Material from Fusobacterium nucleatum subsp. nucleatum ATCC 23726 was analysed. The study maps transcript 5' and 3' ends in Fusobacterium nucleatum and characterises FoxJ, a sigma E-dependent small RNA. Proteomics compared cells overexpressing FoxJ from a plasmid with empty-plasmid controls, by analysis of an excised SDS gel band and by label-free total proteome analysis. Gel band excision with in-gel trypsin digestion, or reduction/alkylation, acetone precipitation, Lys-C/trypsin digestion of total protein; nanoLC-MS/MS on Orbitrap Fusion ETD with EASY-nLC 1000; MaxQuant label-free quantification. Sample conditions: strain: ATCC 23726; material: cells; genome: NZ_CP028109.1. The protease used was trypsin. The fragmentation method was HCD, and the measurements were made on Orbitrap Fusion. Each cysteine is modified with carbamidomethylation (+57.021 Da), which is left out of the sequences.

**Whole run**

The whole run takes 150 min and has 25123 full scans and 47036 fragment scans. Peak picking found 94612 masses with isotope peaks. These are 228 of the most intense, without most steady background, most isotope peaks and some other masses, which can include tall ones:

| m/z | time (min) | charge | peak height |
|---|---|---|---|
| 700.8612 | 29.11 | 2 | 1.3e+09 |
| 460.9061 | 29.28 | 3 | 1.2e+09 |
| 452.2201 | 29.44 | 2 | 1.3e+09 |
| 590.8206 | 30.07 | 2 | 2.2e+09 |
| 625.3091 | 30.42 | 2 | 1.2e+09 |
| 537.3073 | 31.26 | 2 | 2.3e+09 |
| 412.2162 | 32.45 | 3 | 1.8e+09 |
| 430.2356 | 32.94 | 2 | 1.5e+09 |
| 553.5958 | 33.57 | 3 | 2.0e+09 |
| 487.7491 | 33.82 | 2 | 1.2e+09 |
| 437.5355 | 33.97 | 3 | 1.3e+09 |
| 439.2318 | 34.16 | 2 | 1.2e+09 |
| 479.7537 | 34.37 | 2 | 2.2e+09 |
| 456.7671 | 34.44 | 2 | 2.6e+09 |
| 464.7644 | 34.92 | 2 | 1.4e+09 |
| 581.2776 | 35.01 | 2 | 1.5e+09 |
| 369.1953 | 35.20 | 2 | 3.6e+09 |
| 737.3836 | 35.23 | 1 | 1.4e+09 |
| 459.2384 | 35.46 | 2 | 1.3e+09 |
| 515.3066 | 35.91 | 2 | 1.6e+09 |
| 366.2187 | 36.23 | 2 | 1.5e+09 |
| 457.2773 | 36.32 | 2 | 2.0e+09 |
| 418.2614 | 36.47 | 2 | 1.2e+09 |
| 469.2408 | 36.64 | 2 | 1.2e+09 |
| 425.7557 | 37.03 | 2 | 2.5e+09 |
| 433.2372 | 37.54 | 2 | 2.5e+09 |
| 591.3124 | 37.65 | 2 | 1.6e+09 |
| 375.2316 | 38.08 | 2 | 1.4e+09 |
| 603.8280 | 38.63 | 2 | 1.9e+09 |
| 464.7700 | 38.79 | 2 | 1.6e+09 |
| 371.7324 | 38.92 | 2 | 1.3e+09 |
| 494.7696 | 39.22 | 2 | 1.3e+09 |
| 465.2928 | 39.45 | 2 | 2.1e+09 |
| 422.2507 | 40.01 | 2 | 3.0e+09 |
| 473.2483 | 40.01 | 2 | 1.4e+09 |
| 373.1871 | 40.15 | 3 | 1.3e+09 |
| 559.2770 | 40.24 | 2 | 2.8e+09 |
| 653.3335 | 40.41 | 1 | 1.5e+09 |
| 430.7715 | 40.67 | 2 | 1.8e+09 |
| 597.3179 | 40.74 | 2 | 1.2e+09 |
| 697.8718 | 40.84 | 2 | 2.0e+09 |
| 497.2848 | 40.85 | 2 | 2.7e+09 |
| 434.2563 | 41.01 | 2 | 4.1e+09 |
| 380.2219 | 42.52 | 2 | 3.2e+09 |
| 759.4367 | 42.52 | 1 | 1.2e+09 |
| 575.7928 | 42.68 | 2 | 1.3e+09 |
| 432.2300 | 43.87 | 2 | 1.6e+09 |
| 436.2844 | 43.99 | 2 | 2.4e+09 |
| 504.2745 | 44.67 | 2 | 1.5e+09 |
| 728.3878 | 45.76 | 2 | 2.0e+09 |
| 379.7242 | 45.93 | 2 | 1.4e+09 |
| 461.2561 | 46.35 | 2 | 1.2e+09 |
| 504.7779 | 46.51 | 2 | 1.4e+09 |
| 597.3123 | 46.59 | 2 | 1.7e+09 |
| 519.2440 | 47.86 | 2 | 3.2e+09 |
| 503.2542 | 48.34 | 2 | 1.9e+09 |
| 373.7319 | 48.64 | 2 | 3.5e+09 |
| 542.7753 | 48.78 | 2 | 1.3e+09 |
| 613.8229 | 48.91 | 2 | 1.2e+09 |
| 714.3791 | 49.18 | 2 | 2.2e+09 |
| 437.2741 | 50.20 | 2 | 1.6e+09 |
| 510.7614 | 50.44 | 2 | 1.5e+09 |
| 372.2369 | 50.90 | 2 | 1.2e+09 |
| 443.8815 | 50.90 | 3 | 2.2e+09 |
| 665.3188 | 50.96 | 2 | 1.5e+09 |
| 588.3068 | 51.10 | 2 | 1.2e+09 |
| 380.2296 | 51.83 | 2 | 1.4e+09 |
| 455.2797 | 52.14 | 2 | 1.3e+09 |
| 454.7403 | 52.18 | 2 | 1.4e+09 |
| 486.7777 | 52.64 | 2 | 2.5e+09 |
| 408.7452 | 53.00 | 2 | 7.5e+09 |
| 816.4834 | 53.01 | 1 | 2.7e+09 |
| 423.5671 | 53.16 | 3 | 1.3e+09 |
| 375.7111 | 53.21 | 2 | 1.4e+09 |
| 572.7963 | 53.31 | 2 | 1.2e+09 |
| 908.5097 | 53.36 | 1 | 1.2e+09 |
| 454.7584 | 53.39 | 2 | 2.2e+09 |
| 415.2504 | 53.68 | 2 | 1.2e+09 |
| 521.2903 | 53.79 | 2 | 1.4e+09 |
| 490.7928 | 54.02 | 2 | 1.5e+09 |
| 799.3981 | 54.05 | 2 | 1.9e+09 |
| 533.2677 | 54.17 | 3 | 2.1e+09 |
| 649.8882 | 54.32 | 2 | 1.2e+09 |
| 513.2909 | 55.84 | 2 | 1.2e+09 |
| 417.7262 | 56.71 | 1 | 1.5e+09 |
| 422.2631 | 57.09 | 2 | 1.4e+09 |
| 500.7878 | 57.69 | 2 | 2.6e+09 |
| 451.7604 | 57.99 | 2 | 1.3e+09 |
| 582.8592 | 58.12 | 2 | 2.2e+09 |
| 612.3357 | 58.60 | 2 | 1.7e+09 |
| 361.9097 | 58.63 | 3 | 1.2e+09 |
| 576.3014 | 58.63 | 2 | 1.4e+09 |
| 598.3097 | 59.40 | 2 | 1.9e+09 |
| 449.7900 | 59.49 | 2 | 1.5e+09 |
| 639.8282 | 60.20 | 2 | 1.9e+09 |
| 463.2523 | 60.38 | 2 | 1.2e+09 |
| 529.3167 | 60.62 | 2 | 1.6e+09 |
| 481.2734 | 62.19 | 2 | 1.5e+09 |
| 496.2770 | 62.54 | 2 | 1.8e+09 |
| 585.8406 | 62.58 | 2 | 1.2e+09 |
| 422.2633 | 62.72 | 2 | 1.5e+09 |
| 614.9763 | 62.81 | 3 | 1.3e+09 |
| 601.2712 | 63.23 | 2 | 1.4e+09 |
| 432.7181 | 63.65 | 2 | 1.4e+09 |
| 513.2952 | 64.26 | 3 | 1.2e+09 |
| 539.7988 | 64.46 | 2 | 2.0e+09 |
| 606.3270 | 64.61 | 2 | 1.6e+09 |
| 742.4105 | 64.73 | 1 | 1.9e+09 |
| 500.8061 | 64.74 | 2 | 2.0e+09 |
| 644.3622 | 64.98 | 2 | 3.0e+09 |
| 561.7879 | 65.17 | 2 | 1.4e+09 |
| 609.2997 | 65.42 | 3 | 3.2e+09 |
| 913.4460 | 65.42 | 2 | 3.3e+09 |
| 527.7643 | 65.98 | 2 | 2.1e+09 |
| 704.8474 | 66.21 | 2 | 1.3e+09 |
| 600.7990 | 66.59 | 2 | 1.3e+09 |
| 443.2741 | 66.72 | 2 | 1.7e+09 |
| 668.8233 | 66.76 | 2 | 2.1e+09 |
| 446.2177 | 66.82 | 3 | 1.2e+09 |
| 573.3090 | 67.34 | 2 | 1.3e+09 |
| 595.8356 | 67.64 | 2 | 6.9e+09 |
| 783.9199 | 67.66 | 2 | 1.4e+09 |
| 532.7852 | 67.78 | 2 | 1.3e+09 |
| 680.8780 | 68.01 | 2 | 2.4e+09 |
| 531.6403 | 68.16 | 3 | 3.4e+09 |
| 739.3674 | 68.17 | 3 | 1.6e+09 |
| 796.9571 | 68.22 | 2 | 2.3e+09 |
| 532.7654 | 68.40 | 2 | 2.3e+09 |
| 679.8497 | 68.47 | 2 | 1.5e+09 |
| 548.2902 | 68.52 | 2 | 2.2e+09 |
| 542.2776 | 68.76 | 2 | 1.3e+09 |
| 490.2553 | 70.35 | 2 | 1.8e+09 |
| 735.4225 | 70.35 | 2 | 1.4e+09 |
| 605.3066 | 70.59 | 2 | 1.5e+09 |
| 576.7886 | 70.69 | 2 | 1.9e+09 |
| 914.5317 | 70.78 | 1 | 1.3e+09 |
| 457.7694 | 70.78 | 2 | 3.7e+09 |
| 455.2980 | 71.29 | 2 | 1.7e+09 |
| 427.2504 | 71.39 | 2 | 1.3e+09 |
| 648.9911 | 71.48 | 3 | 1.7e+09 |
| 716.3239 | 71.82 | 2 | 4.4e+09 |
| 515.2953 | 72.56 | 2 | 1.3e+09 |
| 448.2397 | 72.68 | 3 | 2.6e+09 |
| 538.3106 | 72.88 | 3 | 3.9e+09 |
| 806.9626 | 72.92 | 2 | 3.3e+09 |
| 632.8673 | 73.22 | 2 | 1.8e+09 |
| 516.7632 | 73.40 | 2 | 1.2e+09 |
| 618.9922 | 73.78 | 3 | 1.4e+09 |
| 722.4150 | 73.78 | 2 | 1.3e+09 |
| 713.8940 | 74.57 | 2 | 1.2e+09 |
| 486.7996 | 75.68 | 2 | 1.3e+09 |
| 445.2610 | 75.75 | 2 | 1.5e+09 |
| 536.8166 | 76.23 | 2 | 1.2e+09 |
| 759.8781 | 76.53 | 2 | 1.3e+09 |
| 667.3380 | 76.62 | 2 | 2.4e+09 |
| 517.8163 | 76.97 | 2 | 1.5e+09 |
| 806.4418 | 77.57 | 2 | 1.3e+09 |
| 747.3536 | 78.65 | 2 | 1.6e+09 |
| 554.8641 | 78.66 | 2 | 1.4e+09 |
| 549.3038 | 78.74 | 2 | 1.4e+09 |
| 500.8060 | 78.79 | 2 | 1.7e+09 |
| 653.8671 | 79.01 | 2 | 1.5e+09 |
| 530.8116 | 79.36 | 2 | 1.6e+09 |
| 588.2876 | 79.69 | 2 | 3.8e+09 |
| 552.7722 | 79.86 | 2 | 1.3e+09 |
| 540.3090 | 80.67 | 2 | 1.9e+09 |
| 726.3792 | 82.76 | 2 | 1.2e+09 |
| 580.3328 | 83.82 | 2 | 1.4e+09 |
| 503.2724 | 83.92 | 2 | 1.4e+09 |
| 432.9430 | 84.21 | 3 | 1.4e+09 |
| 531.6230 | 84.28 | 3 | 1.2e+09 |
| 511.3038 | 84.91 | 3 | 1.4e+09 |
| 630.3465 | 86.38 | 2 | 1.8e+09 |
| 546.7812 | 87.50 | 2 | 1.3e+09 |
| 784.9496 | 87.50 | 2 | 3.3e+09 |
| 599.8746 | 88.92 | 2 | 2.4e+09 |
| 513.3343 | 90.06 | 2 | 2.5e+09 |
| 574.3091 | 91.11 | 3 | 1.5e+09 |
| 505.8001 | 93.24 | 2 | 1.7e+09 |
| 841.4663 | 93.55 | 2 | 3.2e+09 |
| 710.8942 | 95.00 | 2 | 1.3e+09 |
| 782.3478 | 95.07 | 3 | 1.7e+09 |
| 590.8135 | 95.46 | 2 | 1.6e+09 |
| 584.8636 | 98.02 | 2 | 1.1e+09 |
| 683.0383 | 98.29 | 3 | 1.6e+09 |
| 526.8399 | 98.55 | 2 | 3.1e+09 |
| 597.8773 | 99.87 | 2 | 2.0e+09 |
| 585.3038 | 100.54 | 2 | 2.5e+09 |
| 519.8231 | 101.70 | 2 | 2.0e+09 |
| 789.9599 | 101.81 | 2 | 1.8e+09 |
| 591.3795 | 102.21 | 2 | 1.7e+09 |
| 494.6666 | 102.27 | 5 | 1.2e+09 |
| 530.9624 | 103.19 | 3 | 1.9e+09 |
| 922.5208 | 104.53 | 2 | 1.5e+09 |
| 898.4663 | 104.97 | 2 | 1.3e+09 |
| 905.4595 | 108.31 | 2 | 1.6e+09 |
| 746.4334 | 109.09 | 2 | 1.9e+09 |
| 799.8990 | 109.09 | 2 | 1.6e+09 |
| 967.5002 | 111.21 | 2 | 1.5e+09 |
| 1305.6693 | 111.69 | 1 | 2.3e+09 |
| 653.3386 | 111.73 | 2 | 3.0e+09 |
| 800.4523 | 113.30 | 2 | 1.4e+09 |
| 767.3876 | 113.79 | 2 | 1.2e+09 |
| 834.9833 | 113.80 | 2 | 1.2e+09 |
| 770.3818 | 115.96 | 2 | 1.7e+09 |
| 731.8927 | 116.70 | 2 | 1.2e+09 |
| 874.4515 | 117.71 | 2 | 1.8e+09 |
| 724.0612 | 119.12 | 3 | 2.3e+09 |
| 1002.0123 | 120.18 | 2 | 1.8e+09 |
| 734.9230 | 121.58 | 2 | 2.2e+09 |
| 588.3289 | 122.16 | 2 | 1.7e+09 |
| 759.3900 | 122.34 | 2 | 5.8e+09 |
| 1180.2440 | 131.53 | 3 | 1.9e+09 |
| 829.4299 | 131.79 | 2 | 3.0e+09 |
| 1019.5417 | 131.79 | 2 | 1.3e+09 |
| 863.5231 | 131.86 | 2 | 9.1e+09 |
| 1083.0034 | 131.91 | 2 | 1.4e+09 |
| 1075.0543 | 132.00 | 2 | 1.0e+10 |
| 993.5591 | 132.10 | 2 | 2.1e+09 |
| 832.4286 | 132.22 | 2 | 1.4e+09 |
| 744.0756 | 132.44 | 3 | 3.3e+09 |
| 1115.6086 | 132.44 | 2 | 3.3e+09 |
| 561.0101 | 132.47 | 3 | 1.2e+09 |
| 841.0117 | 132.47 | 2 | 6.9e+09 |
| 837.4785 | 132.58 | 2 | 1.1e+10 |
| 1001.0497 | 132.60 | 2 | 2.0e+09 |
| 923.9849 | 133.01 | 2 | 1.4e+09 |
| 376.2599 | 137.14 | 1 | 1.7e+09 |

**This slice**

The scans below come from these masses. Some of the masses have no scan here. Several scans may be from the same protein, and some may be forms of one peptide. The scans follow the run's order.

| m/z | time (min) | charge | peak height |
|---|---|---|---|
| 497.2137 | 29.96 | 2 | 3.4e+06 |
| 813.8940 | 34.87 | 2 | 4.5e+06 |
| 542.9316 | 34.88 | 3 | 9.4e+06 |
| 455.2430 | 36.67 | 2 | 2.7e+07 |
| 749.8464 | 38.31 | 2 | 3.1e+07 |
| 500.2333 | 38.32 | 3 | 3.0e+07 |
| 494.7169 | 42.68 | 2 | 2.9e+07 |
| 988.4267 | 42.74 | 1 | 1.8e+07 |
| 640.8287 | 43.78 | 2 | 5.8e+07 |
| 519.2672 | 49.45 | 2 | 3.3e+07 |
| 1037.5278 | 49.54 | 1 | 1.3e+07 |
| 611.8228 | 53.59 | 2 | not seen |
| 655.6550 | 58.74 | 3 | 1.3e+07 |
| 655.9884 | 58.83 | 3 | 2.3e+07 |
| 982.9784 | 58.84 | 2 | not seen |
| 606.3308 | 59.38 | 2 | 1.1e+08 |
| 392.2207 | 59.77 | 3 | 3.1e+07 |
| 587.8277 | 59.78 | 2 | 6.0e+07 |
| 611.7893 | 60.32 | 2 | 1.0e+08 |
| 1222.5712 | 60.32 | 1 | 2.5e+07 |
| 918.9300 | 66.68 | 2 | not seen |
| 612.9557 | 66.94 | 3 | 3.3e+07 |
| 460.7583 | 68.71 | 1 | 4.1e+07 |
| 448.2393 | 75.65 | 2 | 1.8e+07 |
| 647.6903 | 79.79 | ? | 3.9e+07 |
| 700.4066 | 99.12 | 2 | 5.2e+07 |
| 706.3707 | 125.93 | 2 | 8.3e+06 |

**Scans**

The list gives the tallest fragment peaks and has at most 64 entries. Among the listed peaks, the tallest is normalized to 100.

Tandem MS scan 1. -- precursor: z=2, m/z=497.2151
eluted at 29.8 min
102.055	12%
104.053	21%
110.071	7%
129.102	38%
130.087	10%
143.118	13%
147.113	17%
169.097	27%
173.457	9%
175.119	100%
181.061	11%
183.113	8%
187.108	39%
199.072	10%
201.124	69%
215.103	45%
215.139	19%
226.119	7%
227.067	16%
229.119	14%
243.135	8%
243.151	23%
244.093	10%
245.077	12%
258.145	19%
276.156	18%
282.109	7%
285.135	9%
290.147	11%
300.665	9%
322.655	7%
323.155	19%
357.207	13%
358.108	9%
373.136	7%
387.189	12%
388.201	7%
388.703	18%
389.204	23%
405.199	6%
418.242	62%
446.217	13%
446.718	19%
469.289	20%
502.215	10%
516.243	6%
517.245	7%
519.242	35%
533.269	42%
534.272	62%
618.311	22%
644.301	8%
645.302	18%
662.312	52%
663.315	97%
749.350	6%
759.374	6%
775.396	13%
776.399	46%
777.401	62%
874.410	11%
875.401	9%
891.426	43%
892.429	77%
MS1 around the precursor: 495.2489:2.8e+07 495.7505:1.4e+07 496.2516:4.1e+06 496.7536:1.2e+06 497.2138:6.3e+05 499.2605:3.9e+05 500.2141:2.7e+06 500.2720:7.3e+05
Matched peaks: 102.055 a1+; 104.053 imm. M; 129.102 y1-H2O+; 130.087 y1-NH3+; 147.113 y1+; 227.067 b2-H2O+; 245.077 b2+; 258.145 y2-H2O+; 276.156 y2+; 358.108 b3-H2O+; 387.189 y3-H2O+; 405.199 y3+; 502.215 y4-NH3+; 519.242 y4+; 618.311 y5+; 749.350 y6+
Possible peptides:
* EDMVNEEK - high, 99%

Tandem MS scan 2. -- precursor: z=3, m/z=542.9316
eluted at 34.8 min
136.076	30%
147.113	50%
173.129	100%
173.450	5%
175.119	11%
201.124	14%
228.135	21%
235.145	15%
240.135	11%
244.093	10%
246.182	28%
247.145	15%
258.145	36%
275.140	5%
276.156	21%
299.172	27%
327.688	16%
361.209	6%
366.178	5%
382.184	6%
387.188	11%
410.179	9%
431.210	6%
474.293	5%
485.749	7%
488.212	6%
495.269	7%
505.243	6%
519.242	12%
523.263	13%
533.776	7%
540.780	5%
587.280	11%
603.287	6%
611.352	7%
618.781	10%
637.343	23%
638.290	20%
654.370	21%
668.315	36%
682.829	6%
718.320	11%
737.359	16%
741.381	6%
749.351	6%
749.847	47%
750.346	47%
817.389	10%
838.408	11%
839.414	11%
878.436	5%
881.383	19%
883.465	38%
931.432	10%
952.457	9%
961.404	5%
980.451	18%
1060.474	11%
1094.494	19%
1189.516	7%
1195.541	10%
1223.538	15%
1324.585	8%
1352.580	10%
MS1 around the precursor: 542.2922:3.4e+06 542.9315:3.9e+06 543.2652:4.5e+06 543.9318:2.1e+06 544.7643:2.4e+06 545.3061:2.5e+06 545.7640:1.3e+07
Relative to scan 1, this peptide measures about 633.36 Da heavier. The peaks in common include that scan's y1+, y2+, y4+ and y6+. Shifted by that mass: scan 1's b2+ to 878.436 (b7+ here).
Matched peaks: 136.076 imm. Y; 147.113 y1+; 258.145 y2-H2O+; 275.140 b2-NH3+; 276.156 y2+; 366.178 y6-H2O++; 387.188 y3-H2O+; 431.210 b7-NH3++; 488.212 y8-H2O++; 505.243 b8++; 519.242 y4+; 603.287 b10-NH3++; 618.781 y10++; 668.315 y11++; 749.351 y6+; 749.847 y12++; 750.346 y12++ iso1; 878.436 b7+
Possible peptides:
* KYVSREDMVNEEK - high, 99%

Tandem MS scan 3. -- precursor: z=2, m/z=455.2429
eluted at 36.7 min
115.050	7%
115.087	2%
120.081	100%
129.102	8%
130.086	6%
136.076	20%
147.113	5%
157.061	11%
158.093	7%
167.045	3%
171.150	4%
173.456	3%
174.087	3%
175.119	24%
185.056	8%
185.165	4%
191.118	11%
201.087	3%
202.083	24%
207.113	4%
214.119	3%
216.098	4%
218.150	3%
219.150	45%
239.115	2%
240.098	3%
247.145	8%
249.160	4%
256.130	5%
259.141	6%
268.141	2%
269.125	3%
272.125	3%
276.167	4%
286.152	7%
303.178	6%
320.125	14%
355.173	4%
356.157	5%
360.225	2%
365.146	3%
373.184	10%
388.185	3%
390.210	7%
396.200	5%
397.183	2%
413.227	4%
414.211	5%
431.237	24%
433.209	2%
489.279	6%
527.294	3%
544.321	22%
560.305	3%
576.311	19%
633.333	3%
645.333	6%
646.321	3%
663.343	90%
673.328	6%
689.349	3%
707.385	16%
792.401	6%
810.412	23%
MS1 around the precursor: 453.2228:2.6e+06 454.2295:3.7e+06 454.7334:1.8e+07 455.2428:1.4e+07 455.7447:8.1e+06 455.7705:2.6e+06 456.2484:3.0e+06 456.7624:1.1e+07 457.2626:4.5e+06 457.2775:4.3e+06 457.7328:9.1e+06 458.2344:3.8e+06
Matched peaks: 120.081 imm. F; 158.093 y1-NH3+; 175.119 y1+; 214.119 int. VN; 216.098 int. NT; 219.150 a2+; 247.145 b2+; 259.141 y2-NH3+; 276.167 y2+; 373.184 y3-NH3+; 388.185 int. SSVN; 390.210 y3+; 489.279 y4+; 576.311 y5+; 645.333 y6-H2O+; 646.321 y6-NH3+; 663.343 y6+; 792.401 y7-H2O+; 810.412 y7+
Possible peptides:
* VFSSVNTR - high, 99%
Likely interfering peptide: SNYLQQR (2+, m/z 454.73): 202.083 b2+; 303.178 y2+; 365.146 b3+; 431.237 y3+; 544.321 y4+; 707.385 y5+

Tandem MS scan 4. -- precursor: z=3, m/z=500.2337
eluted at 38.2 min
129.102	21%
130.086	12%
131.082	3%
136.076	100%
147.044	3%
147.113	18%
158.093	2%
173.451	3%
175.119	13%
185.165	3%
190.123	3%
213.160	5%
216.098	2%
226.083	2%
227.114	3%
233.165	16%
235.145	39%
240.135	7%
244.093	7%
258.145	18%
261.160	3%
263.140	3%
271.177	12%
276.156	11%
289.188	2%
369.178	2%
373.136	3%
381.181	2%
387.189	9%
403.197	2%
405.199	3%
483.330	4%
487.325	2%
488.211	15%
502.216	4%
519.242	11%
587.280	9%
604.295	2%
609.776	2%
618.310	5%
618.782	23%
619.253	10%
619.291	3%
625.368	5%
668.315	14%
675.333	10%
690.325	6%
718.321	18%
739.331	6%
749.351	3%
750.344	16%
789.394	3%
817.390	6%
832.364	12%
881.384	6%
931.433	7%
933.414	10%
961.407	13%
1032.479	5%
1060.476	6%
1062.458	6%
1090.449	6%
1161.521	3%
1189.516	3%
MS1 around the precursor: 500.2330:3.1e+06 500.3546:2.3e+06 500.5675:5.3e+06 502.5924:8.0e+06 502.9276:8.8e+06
Compared with scan 2, this peptide measures about 128.09 Da lighter. Recurring here: that scan's y1+, y2+, y4+, y6+, y10++ and y11++. Shifted by that mass: scan 2's b7+ to 750.344 (b6+ here).
Matched peaks: 129.102 y1-H2O+; 130.086 y1-NH3+; 136.076 imm. Y; 147.113 y1+; 216.098 int. NE-CO; 226.083 int. NE-H2O; 235.145 a2+; 244.093 int. NE; 258.145 y2-H2O+; 263.140 b2+; 276.156 y2+; 373.136 int. NEE; 387.189 y3-H2O+; 405.199 y3+; 488.211 y8-H2O++; 502.216 y4-NH3+; 519.242 y4+; 609.776 y10-H2O++; 618.310 y5+; 618.782 y10++; 668.315 y11++; 749.351 y6+; 750.344 b6+; 881.384 b7+
Possible peptides:
* YVSREDMVNEEK - high, 99%

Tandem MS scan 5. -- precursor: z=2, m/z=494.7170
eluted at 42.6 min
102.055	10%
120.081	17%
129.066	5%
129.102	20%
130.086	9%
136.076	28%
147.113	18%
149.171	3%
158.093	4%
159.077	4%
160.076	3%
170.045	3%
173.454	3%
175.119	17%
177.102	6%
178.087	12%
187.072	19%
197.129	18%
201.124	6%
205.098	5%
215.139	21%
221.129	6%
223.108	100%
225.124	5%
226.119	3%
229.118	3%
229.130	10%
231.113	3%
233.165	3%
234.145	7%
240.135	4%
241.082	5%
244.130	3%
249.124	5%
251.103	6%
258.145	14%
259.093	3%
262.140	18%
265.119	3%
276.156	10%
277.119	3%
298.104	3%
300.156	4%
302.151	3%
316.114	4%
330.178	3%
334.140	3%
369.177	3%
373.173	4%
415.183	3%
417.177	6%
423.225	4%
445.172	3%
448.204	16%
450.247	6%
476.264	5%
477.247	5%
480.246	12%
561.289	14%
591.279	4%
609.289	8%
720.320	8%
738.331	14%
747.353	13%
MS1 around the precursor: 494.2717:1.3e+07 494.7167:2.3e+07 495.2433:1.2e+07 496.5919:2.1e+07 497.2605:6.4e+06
Matched peaks: 102.055 imm. E; 120.081 imm. F; 129.102 y1-H2O+; 130.086 y1-NH3+; 136.076 imm. Y; 147.113 y1+; 159.077 int. EG-CO; 177.102 int. GF-CO; 187.072 int. EG; 205.098 int. GF; 223.108 a2+; 241.082 int. EE-H2O; 249.124 int. FE-CO; 251.103 b2+; 258.145 y2-H2O+; 259.093 int. EE; 276.156 y2+; 277.119 int. FE; 298.104 int. EEG-H2O; 316.114 int. EEG; 334.140 int. EGF; 423.225 y3+; 480.246 y4+; 591.279 y5-H2O+; 609.289 y5+; 720.320 y6-H2O+; 738.331 y6+
Possible peptides:
* SYEEGFEK - high, 99%
Likely interfering peptide: EIGELGEDK (2+, m/z 495.24): 262.140 y2+; 300.156 b3+; 448.204 y4+; 561.289 y5+; 747.353 y7+

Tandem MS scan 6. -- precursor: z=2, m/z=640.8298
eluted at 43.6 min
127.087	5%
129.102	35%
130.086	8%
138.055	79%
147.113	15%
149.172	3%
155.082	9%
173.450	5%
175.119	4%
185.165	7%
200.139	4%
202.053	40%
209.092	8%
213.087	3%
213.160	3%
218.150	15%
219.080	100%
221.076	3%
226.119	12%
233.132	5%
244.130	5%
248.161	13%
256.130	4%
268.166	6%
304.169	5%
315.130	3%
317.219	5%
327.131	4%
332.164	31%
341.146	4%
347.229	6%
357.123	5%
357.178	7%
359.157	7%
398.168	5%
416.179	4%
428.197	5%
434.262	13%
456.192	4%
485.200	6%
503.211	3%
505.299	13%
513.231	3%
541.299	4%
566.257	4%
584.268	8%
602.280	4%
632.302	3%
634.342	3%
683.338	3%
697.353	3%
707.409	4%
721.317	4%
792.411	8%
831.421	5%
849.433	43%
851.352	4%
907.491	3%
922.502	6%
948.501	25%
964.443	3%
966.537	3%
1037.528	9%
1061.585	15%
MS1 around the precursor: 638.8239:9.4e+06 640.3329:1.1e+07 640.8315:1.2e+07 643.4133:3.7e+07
Matched peaks: 129.102 y1-H2O+; 130.086 y1-NH3+; 147.113 y1+; 200.139 y2-H2O+; 218.150 y2+; 226.119 b2-H2O+; 244.130 b2+; 317.219 y3+; 341.146 b3-H2O+; 359.157 b3+; 707.409 y6+; 851.352 b7+; 922.502 y8+; 964.443 b8+; 1037.528 y9+
Possible peptides:
* DKDSQYNLVAK - fairly high, 90%
Likely interfering peptide: AM(+15.99)IVGGTEASVTK (2+, m/z 640.33): 219.080 b2+; 248.161 y2+; 332.164 b3+; 347.229 y3+; 434.262 y4+; 505.299 y5+; 634.342 y6+; 792.411 y8+; 849.433 y9+; 948.501 y10+; 1061.585 y11+

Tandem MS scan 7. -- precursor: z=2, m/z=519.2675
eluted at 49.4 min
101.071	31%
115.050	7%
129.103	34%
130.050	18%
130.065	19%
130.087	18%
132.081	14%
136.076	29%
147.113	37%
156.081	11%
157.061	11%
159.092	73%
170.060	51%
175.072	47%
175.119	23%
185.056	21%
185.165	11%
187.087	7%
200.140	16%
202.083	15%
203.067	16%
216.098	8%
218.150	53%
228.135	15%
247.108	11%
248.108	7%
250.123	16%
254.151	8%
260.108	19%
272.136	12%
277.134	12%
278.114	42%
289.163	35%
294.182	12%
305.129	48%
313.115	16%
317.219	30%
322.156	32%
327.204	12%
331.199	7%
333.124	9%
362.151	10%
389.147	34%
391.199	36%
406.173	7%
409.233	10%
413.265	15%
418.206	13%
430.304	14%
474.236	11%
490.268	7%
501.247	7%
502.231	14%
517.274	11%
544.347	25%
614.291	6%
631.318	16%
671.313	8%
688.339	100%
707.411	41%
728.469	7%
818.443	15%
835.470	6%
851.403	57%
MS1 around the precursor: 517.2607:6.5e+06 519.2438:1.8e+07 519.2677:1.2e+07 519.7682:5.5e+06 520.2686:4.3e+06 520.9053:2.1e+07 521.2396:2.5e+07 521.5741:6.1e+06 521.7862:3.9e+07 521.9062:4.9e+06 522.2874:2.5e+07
Against scan 6, the neutral mass is about 243.12 Da lighter. Shared peaks include scan 6's y1+, y2+, y3+ and y6+.
Matched peaks: 101.071 imm. Q; 129.103 y1-H2O+; 130.087 y1-NH3+; 136.076 imm. Y; 147.113 y1+; 175.072 a2+; 185.056 b2-H2O+; 200.140 y2-H2O+; 203.067 b2+; 218.150 y2+; 313.115 b3-H2O+; 317.219 y3+; 327.204 int. NLV; 391.199 int. YNL; 406.173 int. QYN; 430.304 y4+; 490.268 int. YNLV; 544.347 y5+; 707.411 y6+; 818.443 y7-NH3+; 835.470 y7+
Possible peptides:
* DSQYNLVAK - high, 99%
Likely interfering peptide: WYGNVENR (2+, m/z 519.24): 175.119 y1+; 289.163 y2+; 418.206 y3+; 517.274 y4+; 631.318 y5+; 688.339 y6+; 851.403 y7+

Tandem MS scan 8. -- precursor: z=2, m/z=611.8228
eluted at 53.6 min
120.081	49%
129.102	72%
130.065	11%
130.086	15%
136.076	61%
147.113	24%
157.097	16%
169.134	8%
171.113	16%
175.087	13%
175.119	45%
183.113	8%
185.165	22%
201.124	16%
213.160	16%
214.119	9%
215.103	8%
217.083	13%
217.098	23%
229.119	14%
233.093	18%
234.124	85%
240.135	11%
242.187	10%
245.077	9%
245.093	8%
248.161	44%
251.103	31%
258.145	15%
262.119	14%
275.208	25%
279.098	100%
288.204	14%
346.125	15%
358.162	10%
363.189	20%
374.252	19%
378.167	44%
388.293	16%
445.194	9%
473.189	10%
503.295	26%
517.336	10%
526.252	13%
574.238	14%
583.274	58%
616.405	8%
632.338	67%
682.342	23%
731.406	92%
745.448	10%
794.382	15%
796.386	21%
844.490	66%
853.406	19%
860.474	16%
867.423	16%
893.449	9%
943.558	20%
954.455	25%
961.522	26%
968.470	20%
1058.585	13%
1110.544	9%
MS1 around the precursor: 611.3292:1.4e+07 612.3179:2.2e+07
Matched peaks: 120.081 imm. F; 129.102 y1-H2O+; 130.086 y1-NH3+; 147.113 y1+; 234.124 a2+; 245.093 b2-NH3+; 262.119 b2+; 275.208 y2+; 388.293 y3+; 517.336 y4+; 616.405 y5+; 745.448 y6+; 860.474 y7+; 961.522 y8+
Possible peptides:
* NFTDEVEIKK - high, 99%
Likely interfering peptide: YDVLVEEAKR (2+, m/z 611.33): 175.119 y1+; 279.098 b2+; 374.252 y3+; 378.167 b3+; 503.295 y4+; 632.338 y5+; 731.406 y6+; 844.490 y7+; 943.558 y8+; 1058.585 y9+

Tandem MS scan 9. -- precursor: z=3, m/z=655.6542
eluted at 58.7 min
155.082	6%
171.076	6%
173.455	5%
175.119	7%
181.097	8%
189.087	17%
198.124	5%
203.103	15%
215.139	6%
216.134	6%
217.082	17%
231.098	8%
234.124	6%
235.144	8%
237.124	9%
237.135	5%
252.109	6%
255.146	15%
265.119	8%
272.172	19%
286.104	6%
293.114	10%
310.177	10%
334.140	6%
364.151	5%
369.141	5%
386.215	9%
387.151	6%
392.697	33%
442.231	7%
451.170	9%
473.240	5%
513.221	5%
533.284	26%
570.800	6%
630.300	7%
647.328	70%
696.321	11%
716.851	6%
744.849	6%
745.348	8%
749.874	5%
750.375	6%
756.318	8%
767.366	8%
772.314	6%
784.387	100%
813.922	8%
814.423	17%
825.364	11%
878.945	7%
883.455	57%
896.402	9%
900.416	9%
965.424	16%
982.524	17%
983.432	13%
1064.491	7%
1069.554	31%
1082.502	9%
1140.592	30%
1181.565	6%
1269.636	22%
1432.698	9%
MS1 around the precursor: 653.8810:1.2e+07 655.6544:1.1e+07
Matched peaks: 171.076 int. ST-H2O; 175.119 y1+; 189.087 int. ST; 198.124 b2-H2O+; 216.134 b2+; 217.082 int. SE; 237.124 int. TY-CO; 237.135 int. VH; 252.109 int. HN; 255.146 y2-NH3+; 265.119 int. TY; 272.172 y2+; 293.114 int. YE; 364.151 int. YEA; 386.215 y3+; 392.697 y6++; 442.231 y7++; 513.221 int. HNFN; 533.284 y4+; 570.800 y10++; 630.300 y5-NH3+; 647.328 y5+; 696.321 b6+; 784.387 y6+; 825.364 b7+; 883.455 y7+; 896.402 b8+; 965.424 b9-H2O+; 982.524 y8+; 983.432 b9+; 1064.491 b10-H2O+; 1069.554 y9+; 1082.502 b10+; 1140.592 y10+; 1181.565 b11+; 1269.636 y11+
Possible peptides:
* KSESTYEASVVHNFNPR - high, 99%

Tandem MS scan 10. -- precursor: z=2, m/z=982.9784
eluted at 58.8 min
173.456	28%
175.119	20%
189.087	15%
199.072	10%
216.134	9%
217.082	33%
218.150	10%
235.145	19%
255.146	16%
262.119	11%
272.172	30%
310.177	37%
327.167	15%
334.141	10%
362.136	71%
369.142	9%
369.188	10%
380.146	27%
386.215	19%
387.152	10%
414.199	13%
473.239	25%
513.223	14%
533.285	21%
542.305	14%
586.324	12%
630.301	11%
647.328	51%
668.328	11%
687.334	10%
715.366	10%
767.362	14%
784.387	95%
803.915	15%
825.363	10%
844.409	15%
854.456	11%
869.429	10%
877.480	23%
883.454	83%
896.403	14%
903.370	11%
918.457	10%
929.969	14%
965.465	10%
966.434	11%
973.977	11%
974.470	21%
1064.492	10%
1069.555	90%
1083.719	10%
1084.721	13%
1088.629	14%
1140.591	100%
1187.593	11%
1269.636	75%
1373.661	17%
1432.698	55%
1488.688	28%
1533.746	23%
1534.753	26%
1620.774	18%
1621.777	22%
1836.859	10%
The same neutral mass as scan 9, in a different charge state and at about the same time. Shared peaks include that scan's y3+, y4+, y5+, y6+, y7+, y9+, y10+ and y11+.
Matched peaks: 175.119 y1+; 189.087 int. ST; 199.072 int. SE-H2O; 216.134 b2+; 217.082 int. SE; 255.146 y2-NH3+; 262.119 int. NF; 272.172 y2+; 327.167 b3-H2O+; 369.188 y3-NH3+; 386.215 y3+; 414.199 b4-H2O+; 513.223 int. HNFN; 533.285 y4+; 630.301 y5-NH3+; 647.328 y5+; 784.387 y6+; 825.363 b7+; 883.454 y7+; 896.403 b8+; 973.977 parent-H2O++; 974.470 parent-NH3++; 1064.492 b10-H2O+; 1069.555 y9+; 1140.591 y10+; 1269.636 y11+; 1533.746 y13+; 1534.753 y13+ iso1; 1620.774 y14+; 1621.777 y14+ iso1; 1836.859 y16+
Possible peptides:
* KSESTYEASVVHNFNPR - high, 99%

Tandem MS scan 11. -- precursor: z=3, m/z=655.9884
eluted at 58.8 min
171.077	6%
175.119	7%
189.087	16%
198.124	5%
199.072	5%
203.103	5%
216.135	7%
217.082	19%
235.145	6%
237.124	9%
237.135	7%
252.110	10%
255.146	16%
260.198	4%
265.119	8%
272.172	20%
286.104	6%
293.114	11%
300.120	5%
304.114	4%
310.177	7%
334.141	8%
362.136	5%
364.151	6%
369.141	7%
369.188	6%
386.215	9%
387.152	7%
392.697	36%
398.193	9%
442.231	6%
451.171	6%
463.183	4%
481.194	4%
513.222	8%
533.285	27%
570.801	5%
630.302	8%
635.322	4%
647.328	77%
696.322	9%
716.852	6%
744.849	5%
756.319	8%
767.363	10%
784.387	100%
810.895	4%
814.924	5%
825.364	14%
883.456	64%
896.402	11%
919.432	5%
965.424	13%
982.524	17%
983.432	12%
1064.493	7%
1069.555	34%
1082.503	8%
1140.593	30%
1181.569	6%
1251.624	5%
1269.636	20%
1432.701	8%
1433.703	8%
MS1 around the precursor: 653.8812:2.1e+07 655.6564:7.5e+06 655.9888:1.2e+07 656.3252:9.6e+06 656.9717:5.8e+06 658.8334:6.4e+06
Matched peaks: 171.077 int. ST-H2O; 175.119 y1+; 189.087 int. ST; 198.124 b2-H2O+; 199.072 int. SE-H2O; 216.135 b2+; 217.082 int. SE; 237.124 int. TY-CO; 237.135 int. VH; 252.110 int. HN; 255.146 y2-NH3+; 265.119 int. TY; 272.172 y2+; 286.104 int. SES-H2O; 293.114 int. YE; 304.114 int. SES; 364.151 int. YEA; 369.188 y3-NH3+; 386.215 y3+; 392.697 y6++; 442.231 y7++; 481.194 int. ESTY; 513.222 int. HNFN; 533.285 y4+; 570.801 y10++; 630.302 y5-NH3+; 635.322 y11++; 647.328 y5+; 696.322 b6+; 784.387 y6+; 810.895 y14++; 825.364 b7+; 883.456 y7+; 896.402 b8+; 965.424 b9-H2O+; 982.524 y8+; 983.432 b9+; 1064.493 b10-H2O+; 1069.555 y9+; 1082.503 b10+; 1140.593 y10+; 1181.569 b11+; 1251.624 y11-H2O+; 1269.636 y11+; 1432.701 y12+; 1433.703 y12+ iso1
Possible peptides:
* KSESTYEASVVHNFNPR via the M+1 peak - high, 99%

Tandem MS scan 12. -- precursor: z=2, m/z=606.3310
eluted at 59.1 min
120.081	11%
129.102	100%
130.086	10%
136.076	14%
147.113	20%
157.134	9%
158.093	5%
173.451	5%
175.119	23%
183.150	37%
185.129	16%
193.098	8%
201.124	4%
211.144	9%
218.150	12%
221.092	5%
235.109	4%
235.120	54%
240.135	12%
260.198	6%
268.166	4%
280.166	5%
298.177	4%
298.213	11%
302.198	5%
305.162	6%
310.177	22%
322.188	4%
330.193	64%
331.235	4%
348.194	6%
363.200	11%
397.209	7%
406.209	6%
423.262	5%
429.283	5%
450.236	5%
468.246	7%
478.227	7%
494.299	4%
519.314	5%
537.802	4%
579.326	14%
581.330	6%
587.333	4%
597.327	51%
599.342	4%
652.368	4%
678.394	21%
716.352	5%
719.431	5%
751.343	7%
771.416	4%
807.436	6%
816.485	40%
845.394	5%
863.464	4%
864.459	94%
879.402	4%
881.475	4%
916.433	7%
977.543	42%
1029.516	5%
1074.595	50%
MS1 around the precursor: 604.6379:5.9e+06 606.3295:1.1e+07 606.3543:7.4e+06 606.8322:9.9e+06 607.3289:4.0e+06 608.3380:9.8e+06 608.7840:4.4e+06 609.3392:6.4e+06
Matched peaks: 120.081 imm. F; 158.093 y1-NH3+; 175.119 y1+; 183.150 int. PI-CO; 201.124 int. VT; 211.144 int. PI; 235.120 b2+; 268.166 int. PIG; 305.162 y2-NH3+; 322.188 y2+; 330.193 b3-H2O+; 348.194 int. VTF; 397.209 int. PIGE; 406.209 y3-NH3+; 537.802 y10++; 579.326 y5+; 597.327 parent-H2O++; 678.394 y6+; 771.416 b8-H2O+; 807.436 y7+; 864.459 y8+; 977.543 y9+; 1074.595 y10+
Possible peptides:
* HPIGEVGVTFR - high, 99%

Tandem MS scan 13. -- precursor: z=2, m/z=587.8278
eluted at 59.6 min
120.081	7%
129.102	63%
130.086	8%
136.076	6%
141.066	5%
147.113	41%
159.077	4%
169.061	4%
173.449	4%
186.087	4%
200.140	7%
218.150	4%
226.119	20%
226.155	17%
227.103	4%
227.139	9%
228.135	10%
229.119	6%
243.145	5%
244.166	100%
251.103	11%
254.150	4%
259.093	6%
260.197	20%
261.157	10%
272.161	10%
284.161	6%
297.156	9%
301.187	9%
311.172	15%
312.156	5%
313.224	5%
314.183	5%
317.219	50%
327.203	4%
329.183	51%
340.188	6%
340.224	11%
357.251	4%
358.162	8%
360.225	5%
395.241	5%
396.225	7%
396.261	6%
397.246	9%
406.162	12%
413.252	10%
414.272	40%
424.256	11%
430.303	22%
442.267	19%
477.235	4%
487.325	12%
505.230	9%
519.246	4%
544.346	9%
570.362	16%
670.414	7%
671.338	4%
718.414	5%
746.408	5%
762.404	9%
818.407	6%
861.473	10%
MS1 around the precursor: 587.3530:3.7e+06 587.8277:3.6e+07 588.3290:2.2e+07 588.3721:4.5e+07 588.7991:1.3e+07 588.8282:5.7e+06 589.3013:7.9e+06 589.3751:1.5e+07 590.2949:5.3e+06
Matched peaks: 120.081 imm. F; 129.102 y1-H2O+; 130.086 y1-NH3+; 147.113 y1+; 169.061 b2-NH3+; 186.087 b2+; 226.155 y2-H2O+; 227.139 y2-NH3+; 244.166 y2+; 297.156 b3-NH3+; 314.183 b3+; 340.224 y3-NH3+; 357.251 y3+; 358.162 int. VEE; 395.241 b4-H2O+; 396.225 b4-NH3+; 406.162 int. EEF; 413.252 b4+; 505.230 int. VEEF; 519.246 int. EEFI; 671.338 b6+; 762.404 y6+; 818.407 b7+; 861.473 y7+
Possible peptides:
* ANKVEEFIPK - high, 99%

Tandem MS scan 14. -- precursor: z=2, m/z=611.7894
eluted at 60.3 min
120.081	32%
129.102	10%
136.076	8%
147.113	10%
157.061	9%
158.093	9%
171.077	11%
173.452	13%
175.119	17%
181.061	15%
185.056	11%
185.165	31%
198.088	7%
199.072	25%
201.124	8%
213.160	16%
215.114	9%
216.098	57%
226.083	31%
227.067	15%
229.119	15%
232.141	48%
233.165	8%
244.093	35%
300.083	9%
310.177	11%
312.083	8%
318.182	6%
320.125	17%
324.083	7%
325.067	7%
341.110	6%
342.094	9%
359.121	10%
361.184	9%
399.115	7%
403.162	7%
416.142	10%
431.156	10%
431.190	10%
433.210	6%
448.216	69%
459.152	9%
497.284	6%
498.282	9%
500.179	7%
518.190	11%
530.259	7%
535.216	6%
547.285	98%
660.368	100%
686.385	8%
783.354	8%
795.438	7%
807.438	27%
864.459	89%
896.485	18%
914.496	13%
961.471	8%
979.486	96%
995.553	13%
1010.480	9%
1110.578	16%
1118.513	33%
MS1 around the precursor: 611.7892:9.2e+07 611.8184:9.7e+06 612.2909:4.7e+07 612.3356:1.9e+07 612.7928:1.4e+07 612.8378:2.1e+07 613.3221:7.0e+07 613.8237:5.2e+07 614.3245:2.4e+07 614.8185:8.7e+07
Matched peaks: 120.081 imm. F; 158.093 y1-NH3+; 175.119 y1+; 185.165 int. IV-CO; 213.160 int. IV; 215.114 y2-NH3+; 216.098 a2+; 226.083 b2-H2O+; 227.067 b2-NH3+; 232.141 y2+; 244.093 b2+; 318.182 int. GFI; 320.125 int. DGF; 341.110 b3-H2O+; 342.094 b3-NH3+; 359.121 b3+; 361.184 y3+; 399.115 b4-NH3+; 416.142 b4+; 431.190 y4-NH3+; 433.210 int. DGFI; 448.216 y4+; 530.259 y5-NH3+; 547.285 y5+; 660.368 y6+; 807.438 y7+; 864.459 y8+; 961.471 y9-H2O+; 979.486 y9+
Possible peptides:
* NEDGFIVSEGR - high, 99%

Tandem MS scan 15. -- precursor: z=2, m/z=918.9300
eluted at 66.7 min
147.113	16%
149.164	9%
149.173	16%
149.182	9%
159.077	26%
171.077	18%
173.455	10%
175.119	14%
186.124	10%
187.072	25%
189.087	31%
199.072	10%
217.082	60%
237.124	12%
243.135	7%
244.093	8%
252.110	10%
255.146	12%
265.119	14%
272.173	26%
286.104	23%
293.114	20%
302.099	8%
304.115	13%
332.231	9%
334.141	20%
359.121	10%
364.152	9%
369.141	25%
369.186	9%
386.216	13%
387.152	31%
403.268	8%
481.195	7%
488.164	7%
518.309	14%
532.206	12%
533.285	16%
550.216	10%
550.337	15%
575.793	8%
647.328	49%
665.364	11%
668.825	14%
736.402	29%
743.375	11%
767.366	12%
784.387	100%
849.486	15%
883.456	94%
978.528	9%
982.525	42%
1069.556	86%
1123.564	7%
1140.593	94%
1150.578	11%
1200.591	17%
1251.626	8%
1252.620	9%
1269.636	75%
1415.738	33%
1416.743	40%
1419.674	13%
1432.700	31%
Compared with scan 9, this peptide measures about 128.10 Da lighter. The peaks in common include that scan's y4+, y5+, y6+, y7+, y8+, y9+, y10+ and y11+.
Matched peaks: 159.077 int. AS; 175.119 y1+; 189.087 a2+; 199.072 b2-H2O+; 217.082 b2+; 237.124 int. TY-CO; 252.110 int. HN; 255.146 y2-NH3+; 265.119 int. TY; 272.173 y2+; 286.104 b3-H2O+; 293.114 int. YE; 304.115 b3+; 364.152 int. YEA; 369.186 y3-NH3+; 386.216 y3+; 387.152 b4-H2O+; 481.195 int. ESTY; 533.285 y4+; 550.216 b5-H2O+; 647.328 y5+; 784.387 y6+; 883.456 y7+; 982.525 y8+; 1069.556 y9+; 1123.564 y10-NH3+; 1140.593 y10+; 1251.626 y11-H2O+; 1252.620 y11-NH3+; 1269.636 y11+; 1432.700 y12+
Possible peptides:
* SESTYEASVVHNFNPR - high, 99%

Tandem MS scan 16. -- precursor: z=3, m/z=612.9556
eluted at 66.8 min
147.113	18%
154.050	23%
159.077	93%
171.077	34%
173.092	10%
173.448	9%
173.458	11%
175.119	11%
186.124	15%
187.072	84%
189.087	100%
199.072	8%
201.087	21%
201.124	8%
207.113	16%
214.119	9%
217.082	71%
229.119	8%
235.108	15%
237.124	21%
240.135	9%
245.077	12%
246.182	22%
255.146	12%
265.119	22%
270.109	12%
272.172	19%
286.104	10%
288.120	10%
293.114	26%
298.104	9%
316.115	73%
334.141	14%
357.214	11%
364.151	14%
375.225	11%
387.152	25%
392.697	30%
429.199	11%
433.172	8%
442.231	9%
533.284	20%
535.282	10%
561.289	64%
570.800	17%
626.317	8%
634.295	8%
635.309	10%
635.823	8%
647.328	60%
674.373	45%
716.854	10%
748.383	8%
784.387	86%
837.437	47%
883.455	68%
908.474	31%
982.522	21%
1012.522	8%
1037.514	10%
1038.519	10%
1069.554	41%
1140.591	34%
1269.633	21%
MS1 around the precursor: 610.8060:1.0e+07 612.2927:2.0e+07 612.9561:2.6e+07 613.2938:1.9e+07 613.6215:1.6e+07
The same neutral mass as scan 15, in a different charge state and at about the same time. Recurring here: that scan's y4+, y5+, y6+, y7+, y8+, y9+, y10+ and y11+.
Matched peaks: 159.077 int. AS; 173.092 int. EA-CO; 175.119 y1+; 189.087 a2+; 199.072 b2-H2O+; 201.087 int. EA; 217.082 b2+; 237.124 int. TY-CO; 255.146 y2-NH3+; 265.119 int. TY; 270.109 int. EAS-H2O; 272.172 y2+; 286.104 b3-H2O+; 288.120 int. EAS; 293.114 int. YE; 357.214 int. ASVV; 364.151 int. YEA; 387.152 b4-H2O+; 392.697 y6++; 442.231 y7++; 533.284 y4+; 535.282 y9++; 570.800 y10++; 626.317 y11-H2O++; 647.328 y5+; 716.854 y12++; 784.387 y6+; 883.455 y7+; 982.522 y8+; 1069.554 y9+; 1140.591 y10+; 1269.633 y11+
Possible peptides:
* SESTYEASVVHNFNPR - high, 99%
Likely interfering peptide: DAEAYLGEEVK (2+, m/z 612.29): 147.113 y1+; 187.072 b2+; 246.182 y2+; 316.115 b3+; 375.225 y3+; 561.289 y5+; 674.373 y6+; 837.437 y7+; 908.474 y8+; 1037.514 y9+

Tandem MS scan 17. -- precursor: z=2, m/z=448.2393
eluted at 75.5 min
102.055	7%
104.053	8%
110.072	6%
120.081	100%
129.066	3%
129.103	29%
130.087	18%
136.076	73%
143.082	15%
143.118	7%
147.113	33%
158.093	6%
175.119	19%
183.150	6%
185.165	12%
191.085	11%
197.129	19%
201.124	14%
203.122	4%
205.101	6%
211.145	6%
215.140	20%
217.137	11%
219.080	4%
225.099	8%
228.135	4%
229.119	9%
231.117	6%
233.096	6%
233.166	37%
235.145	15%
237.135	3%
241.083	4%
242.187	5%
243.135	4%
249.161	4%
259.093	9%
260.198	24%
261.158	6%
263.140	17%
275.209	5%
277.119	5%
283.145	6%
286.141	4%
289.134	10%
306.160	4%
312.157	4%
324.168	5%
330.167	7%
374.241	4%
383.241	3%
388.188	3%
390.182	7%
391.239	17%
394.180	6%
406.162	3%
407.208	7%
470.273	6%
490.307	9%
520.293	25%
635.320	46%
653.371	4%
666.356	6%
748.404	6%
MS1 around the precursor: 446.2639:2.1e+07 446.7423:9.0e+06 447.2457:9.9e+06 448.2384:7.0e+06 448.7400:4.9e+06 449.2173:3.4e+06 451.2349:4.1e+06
Matched peaks: 104.053 imm. M; 120.081 imm. F; 158.093 y1-NH3+; 175.119 y1+; 233.166 a2+; 261.158 b2+; 289.134 y2-NH3+; 306.160 y2+; 312.157 int. DIT-H2O; 330.167 int. DIT; 390.182 y3-NH3+; 407.208 y3+; 520.293 y4+; 635.320 y5+; 748.404 y6+
Possible peptides:
* FIDITMR - high, 99%

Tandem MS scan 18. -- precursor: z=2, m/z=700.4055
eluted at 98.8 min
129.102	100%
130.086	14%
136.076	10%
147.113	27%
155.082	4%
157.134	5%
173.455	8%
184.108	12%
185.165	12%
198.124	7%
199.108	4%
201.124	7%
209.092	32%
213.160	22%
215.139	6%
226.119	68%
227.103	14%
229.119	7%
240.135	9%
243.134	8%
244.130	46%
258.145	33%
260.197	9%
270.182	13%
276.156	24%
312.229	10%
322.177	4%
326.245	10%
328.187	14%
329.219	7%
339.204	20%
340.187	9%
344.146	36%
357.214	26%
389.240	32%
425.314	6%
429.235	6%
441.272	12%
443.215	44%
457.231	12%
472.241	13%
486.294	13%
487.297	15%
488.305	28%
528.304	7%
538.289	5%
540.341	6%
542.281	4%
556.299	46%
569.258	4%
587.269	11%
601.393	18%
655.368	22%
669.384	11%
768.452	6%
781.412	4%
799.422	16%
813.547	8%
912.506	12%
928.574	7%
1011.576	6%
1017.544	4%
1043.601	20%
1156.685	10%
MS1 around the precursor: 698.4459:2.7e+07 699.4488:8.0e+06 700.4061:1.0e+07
Matched peaks: 129.102 y1-H2O+; 130.086 y1-NH3+; 147.113 y1+; 185.165 int. IV-CO; 201.124 int. ID-CO; 213.160 int. IV; 215.139 int. IE-CO; 226.119 b2-H2O+; 227.103 b2-NH3+; 229.119 int. ID; 243.134 int. IE; 244.130 b2+; 258.145 y2-H2O+; 276.156 y2+; 312.229 int. VLV; 326.245 int. IVL; 328.187 int. DIV; 329.219 a3+; 339.204 b3-H2O+; 340.187 b3-NH3+; 344.146 int. IDD; 357.214 b3+; 389.240 y3+; 425.314 int. IVLV; 441.272 int. DIVL; 443.215 int. DDIV; 457.231 int. IDDI; 472.241 b4+; 488.305 y4+; 569.258 b5-H2O+; 587.269 b5+; 601.393 y5+; 781.412 b7-H2O+; 799.422 b7+; 813.547 y7+; 912.506 b8+; 928.574 y8+; 1011.576 b9+; 1043.601 y9+; 1156.685 y10+
Possible peptides:
* DKIDDIVLVIEK - high, 99%

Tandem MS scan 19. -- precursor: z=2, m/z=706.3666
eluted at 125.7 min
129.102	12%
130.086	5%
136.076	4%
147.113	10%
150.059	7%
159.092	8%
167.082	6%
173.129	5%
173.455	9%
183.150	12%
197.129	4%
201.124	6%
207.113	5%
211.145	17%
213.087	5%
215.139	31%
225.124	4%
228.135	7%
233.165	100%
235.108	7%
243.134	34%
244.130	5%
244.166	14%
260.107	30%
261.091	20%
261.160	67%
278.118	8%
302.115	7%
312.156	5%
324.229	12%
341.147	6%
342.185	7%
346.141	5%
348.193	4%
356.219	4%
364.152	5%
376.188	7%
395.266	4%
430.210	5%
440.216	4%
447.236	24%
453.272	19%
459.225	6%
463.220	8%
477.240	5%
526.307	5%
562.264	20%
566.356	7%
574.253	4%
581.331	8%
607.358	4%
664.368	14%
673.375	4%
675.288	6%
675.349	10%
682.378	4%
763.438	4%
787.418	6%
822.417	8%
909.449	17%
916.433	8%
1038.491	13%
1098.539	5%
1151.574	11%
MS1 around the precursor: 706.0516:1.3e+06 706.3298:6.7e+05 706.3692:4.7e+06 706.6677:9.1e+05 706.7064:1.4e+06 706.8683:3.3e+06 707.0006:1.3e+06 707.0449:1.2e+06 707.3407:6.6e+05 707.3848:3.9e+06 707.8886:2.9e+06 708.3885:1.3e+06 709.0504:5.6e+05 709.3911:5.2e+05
Matched peaks: 129.102 y1-H2O+; 130.086 y1-NH3+; 147.113 y1+; 159.092 imm. W; 207.113 int. SF-CO; 215.139 int. IE-CO; 225.124 int. IE-H2O; 233.165 a2+; 235.108 int. SF; 243.134 int. IE; 244.130 y2-NH3+; 261.160 b2+; 302.115 int. DW; 346.141 int. ESF-H2O; 348.193 int. SFL; 364.152 int. ESF; 376.188 int. FLD; 430.210 y3-NH3+; 447.236 y3+; 463.220 int. SFLD; 562.264 y4+; 675.349 y5+; 822.417 y6+; 909.449 y7+; 1038.491 y8+; 1151.574 b9+
Possible peptides:
* LFIESFLDWNK - high, 99%
Likely interfering peptide: MPLIAFNINLATTNMDIPK (3+, m/z 706.37): 244.166 y2+; 342.185 b3+; 526.307 b5+; 673.375 b6+; 787.418 b7+

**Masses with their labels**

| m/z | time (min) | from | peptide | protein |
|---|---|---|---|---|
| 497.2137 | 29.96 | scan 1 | EDMVNEEK | Uncharacterized protein (D5RBX6) |
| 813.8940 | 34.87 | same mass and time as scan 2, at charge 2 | KYVSREDMVNEEK | Uncharacterized protein (D5RBX6) |
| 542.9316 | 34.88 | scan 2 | KYVSREDMVNEEK | Uncharacterized protein (D5RBX6) |
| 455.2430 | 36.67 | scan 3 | VFSSVNTR | Uncharacterized protein (D5RDN5) |
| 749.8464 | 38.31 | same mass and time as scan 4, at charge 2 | YVSREDMVNEEK | Uncharacterized protein (D5RBX6) |
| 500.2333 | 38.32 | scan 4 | YVSREDMVNEEK | Uncharacterized protein (D5RBX6) |
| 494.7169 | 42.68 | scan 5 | SYEEGFEK | Uncharacterized protein (D5RBX6) |
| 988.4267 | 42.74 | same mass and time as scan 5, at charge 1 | SYEEGFEK | Uncharacterized protein (D5RBX6) |
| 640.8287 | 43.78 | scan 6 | DKDSQYNLVAK | Uncharacterized protein (D5RBX6) |
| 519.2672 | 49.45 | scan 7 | DSQYNLVAK | Uncharacterized protein (D5RBX6) |
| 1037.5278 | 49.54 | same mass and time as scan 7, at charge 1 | DSQYNLVAK | Uncharacterized protein (D5RBX6) |
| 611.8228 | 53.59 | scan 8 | NFTDEVEIKK | Ferredoxin family protein (D5REM3) |
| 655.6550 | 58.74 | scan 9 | KSESTYEASVVHNFNPR | Uncharacterized protein (D5RBX6) |
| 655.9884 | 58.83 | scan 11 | KSESTYEASVVHNFNPR via the M+1 peak | Uncharacterized protein (D5RBX6) |
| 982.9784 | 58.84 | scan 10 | KSESTYEASVVHNFNPR | Uncharacterized protein (D5RBX6) |
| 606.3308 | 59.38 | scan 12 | HPIGEVGVTFR | Ferredoxin family protein (D5REM3) |
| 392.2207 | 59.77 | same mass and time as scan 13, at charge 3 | ANKVEEFIPK | Uncharacterized protein (D5RBX6) |
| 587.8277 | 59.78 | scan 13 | ANKVEEFIPK | Uncharacterized protein (D5RBX6) |
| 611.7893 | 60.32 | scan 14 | NEDGFIVSEGR | Uncharacterized protein (D5RBX6) |
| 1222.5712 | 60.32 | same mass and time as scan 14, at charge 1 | NEDGFIVSEGR | Uncharacterized protein (D5RBX6) |
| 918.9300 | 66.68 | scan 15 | SESTYEASVVHNFNPR | Uncharacterized protein (D5RBX6) |
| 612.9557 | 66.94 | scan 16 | SESTYEASVVHNFNPR | Uncharacterized protein (D5RBX6) |
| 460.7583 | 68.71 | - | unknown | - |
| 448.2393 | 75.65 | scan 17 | FIDITMR | Uncharacterized protein (D5RDN5) |
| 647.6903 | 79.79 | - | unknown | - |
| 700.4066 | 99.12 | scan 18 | DKIDDIVLVIEK | Uncharacterized protein (D5RBX6) |
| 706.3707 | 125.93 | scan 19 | LFIESFLDWNK | Uncharacterized protein (D5RDN5) |

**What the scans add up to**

- Scans 1, 2, 4, 5, 6, 7, 9, 10, 11, 13, 14, 15, 16 and 18: 11 peptides of Uncharacterized protein (HMPREF0397_0711, D5RBX6). These scans cover residues 29-38, 53-64, 72-88, 96-125 and 204-216 of its 255 residues.
- Scans 3, 17 and 19: 3 peptides of Uncharacterized protein (HMPREF0397_1320, D5RDN5). These scans cover residues 148-155, 157-163 and 174-184 of its 224 residues.
- Scans 8 and 12: 2 peptides of Ferredoxin family protein (HMPREF0397_1658, D5REM3). These scans cover residues 29-38 and 82-92 of its 94 residues.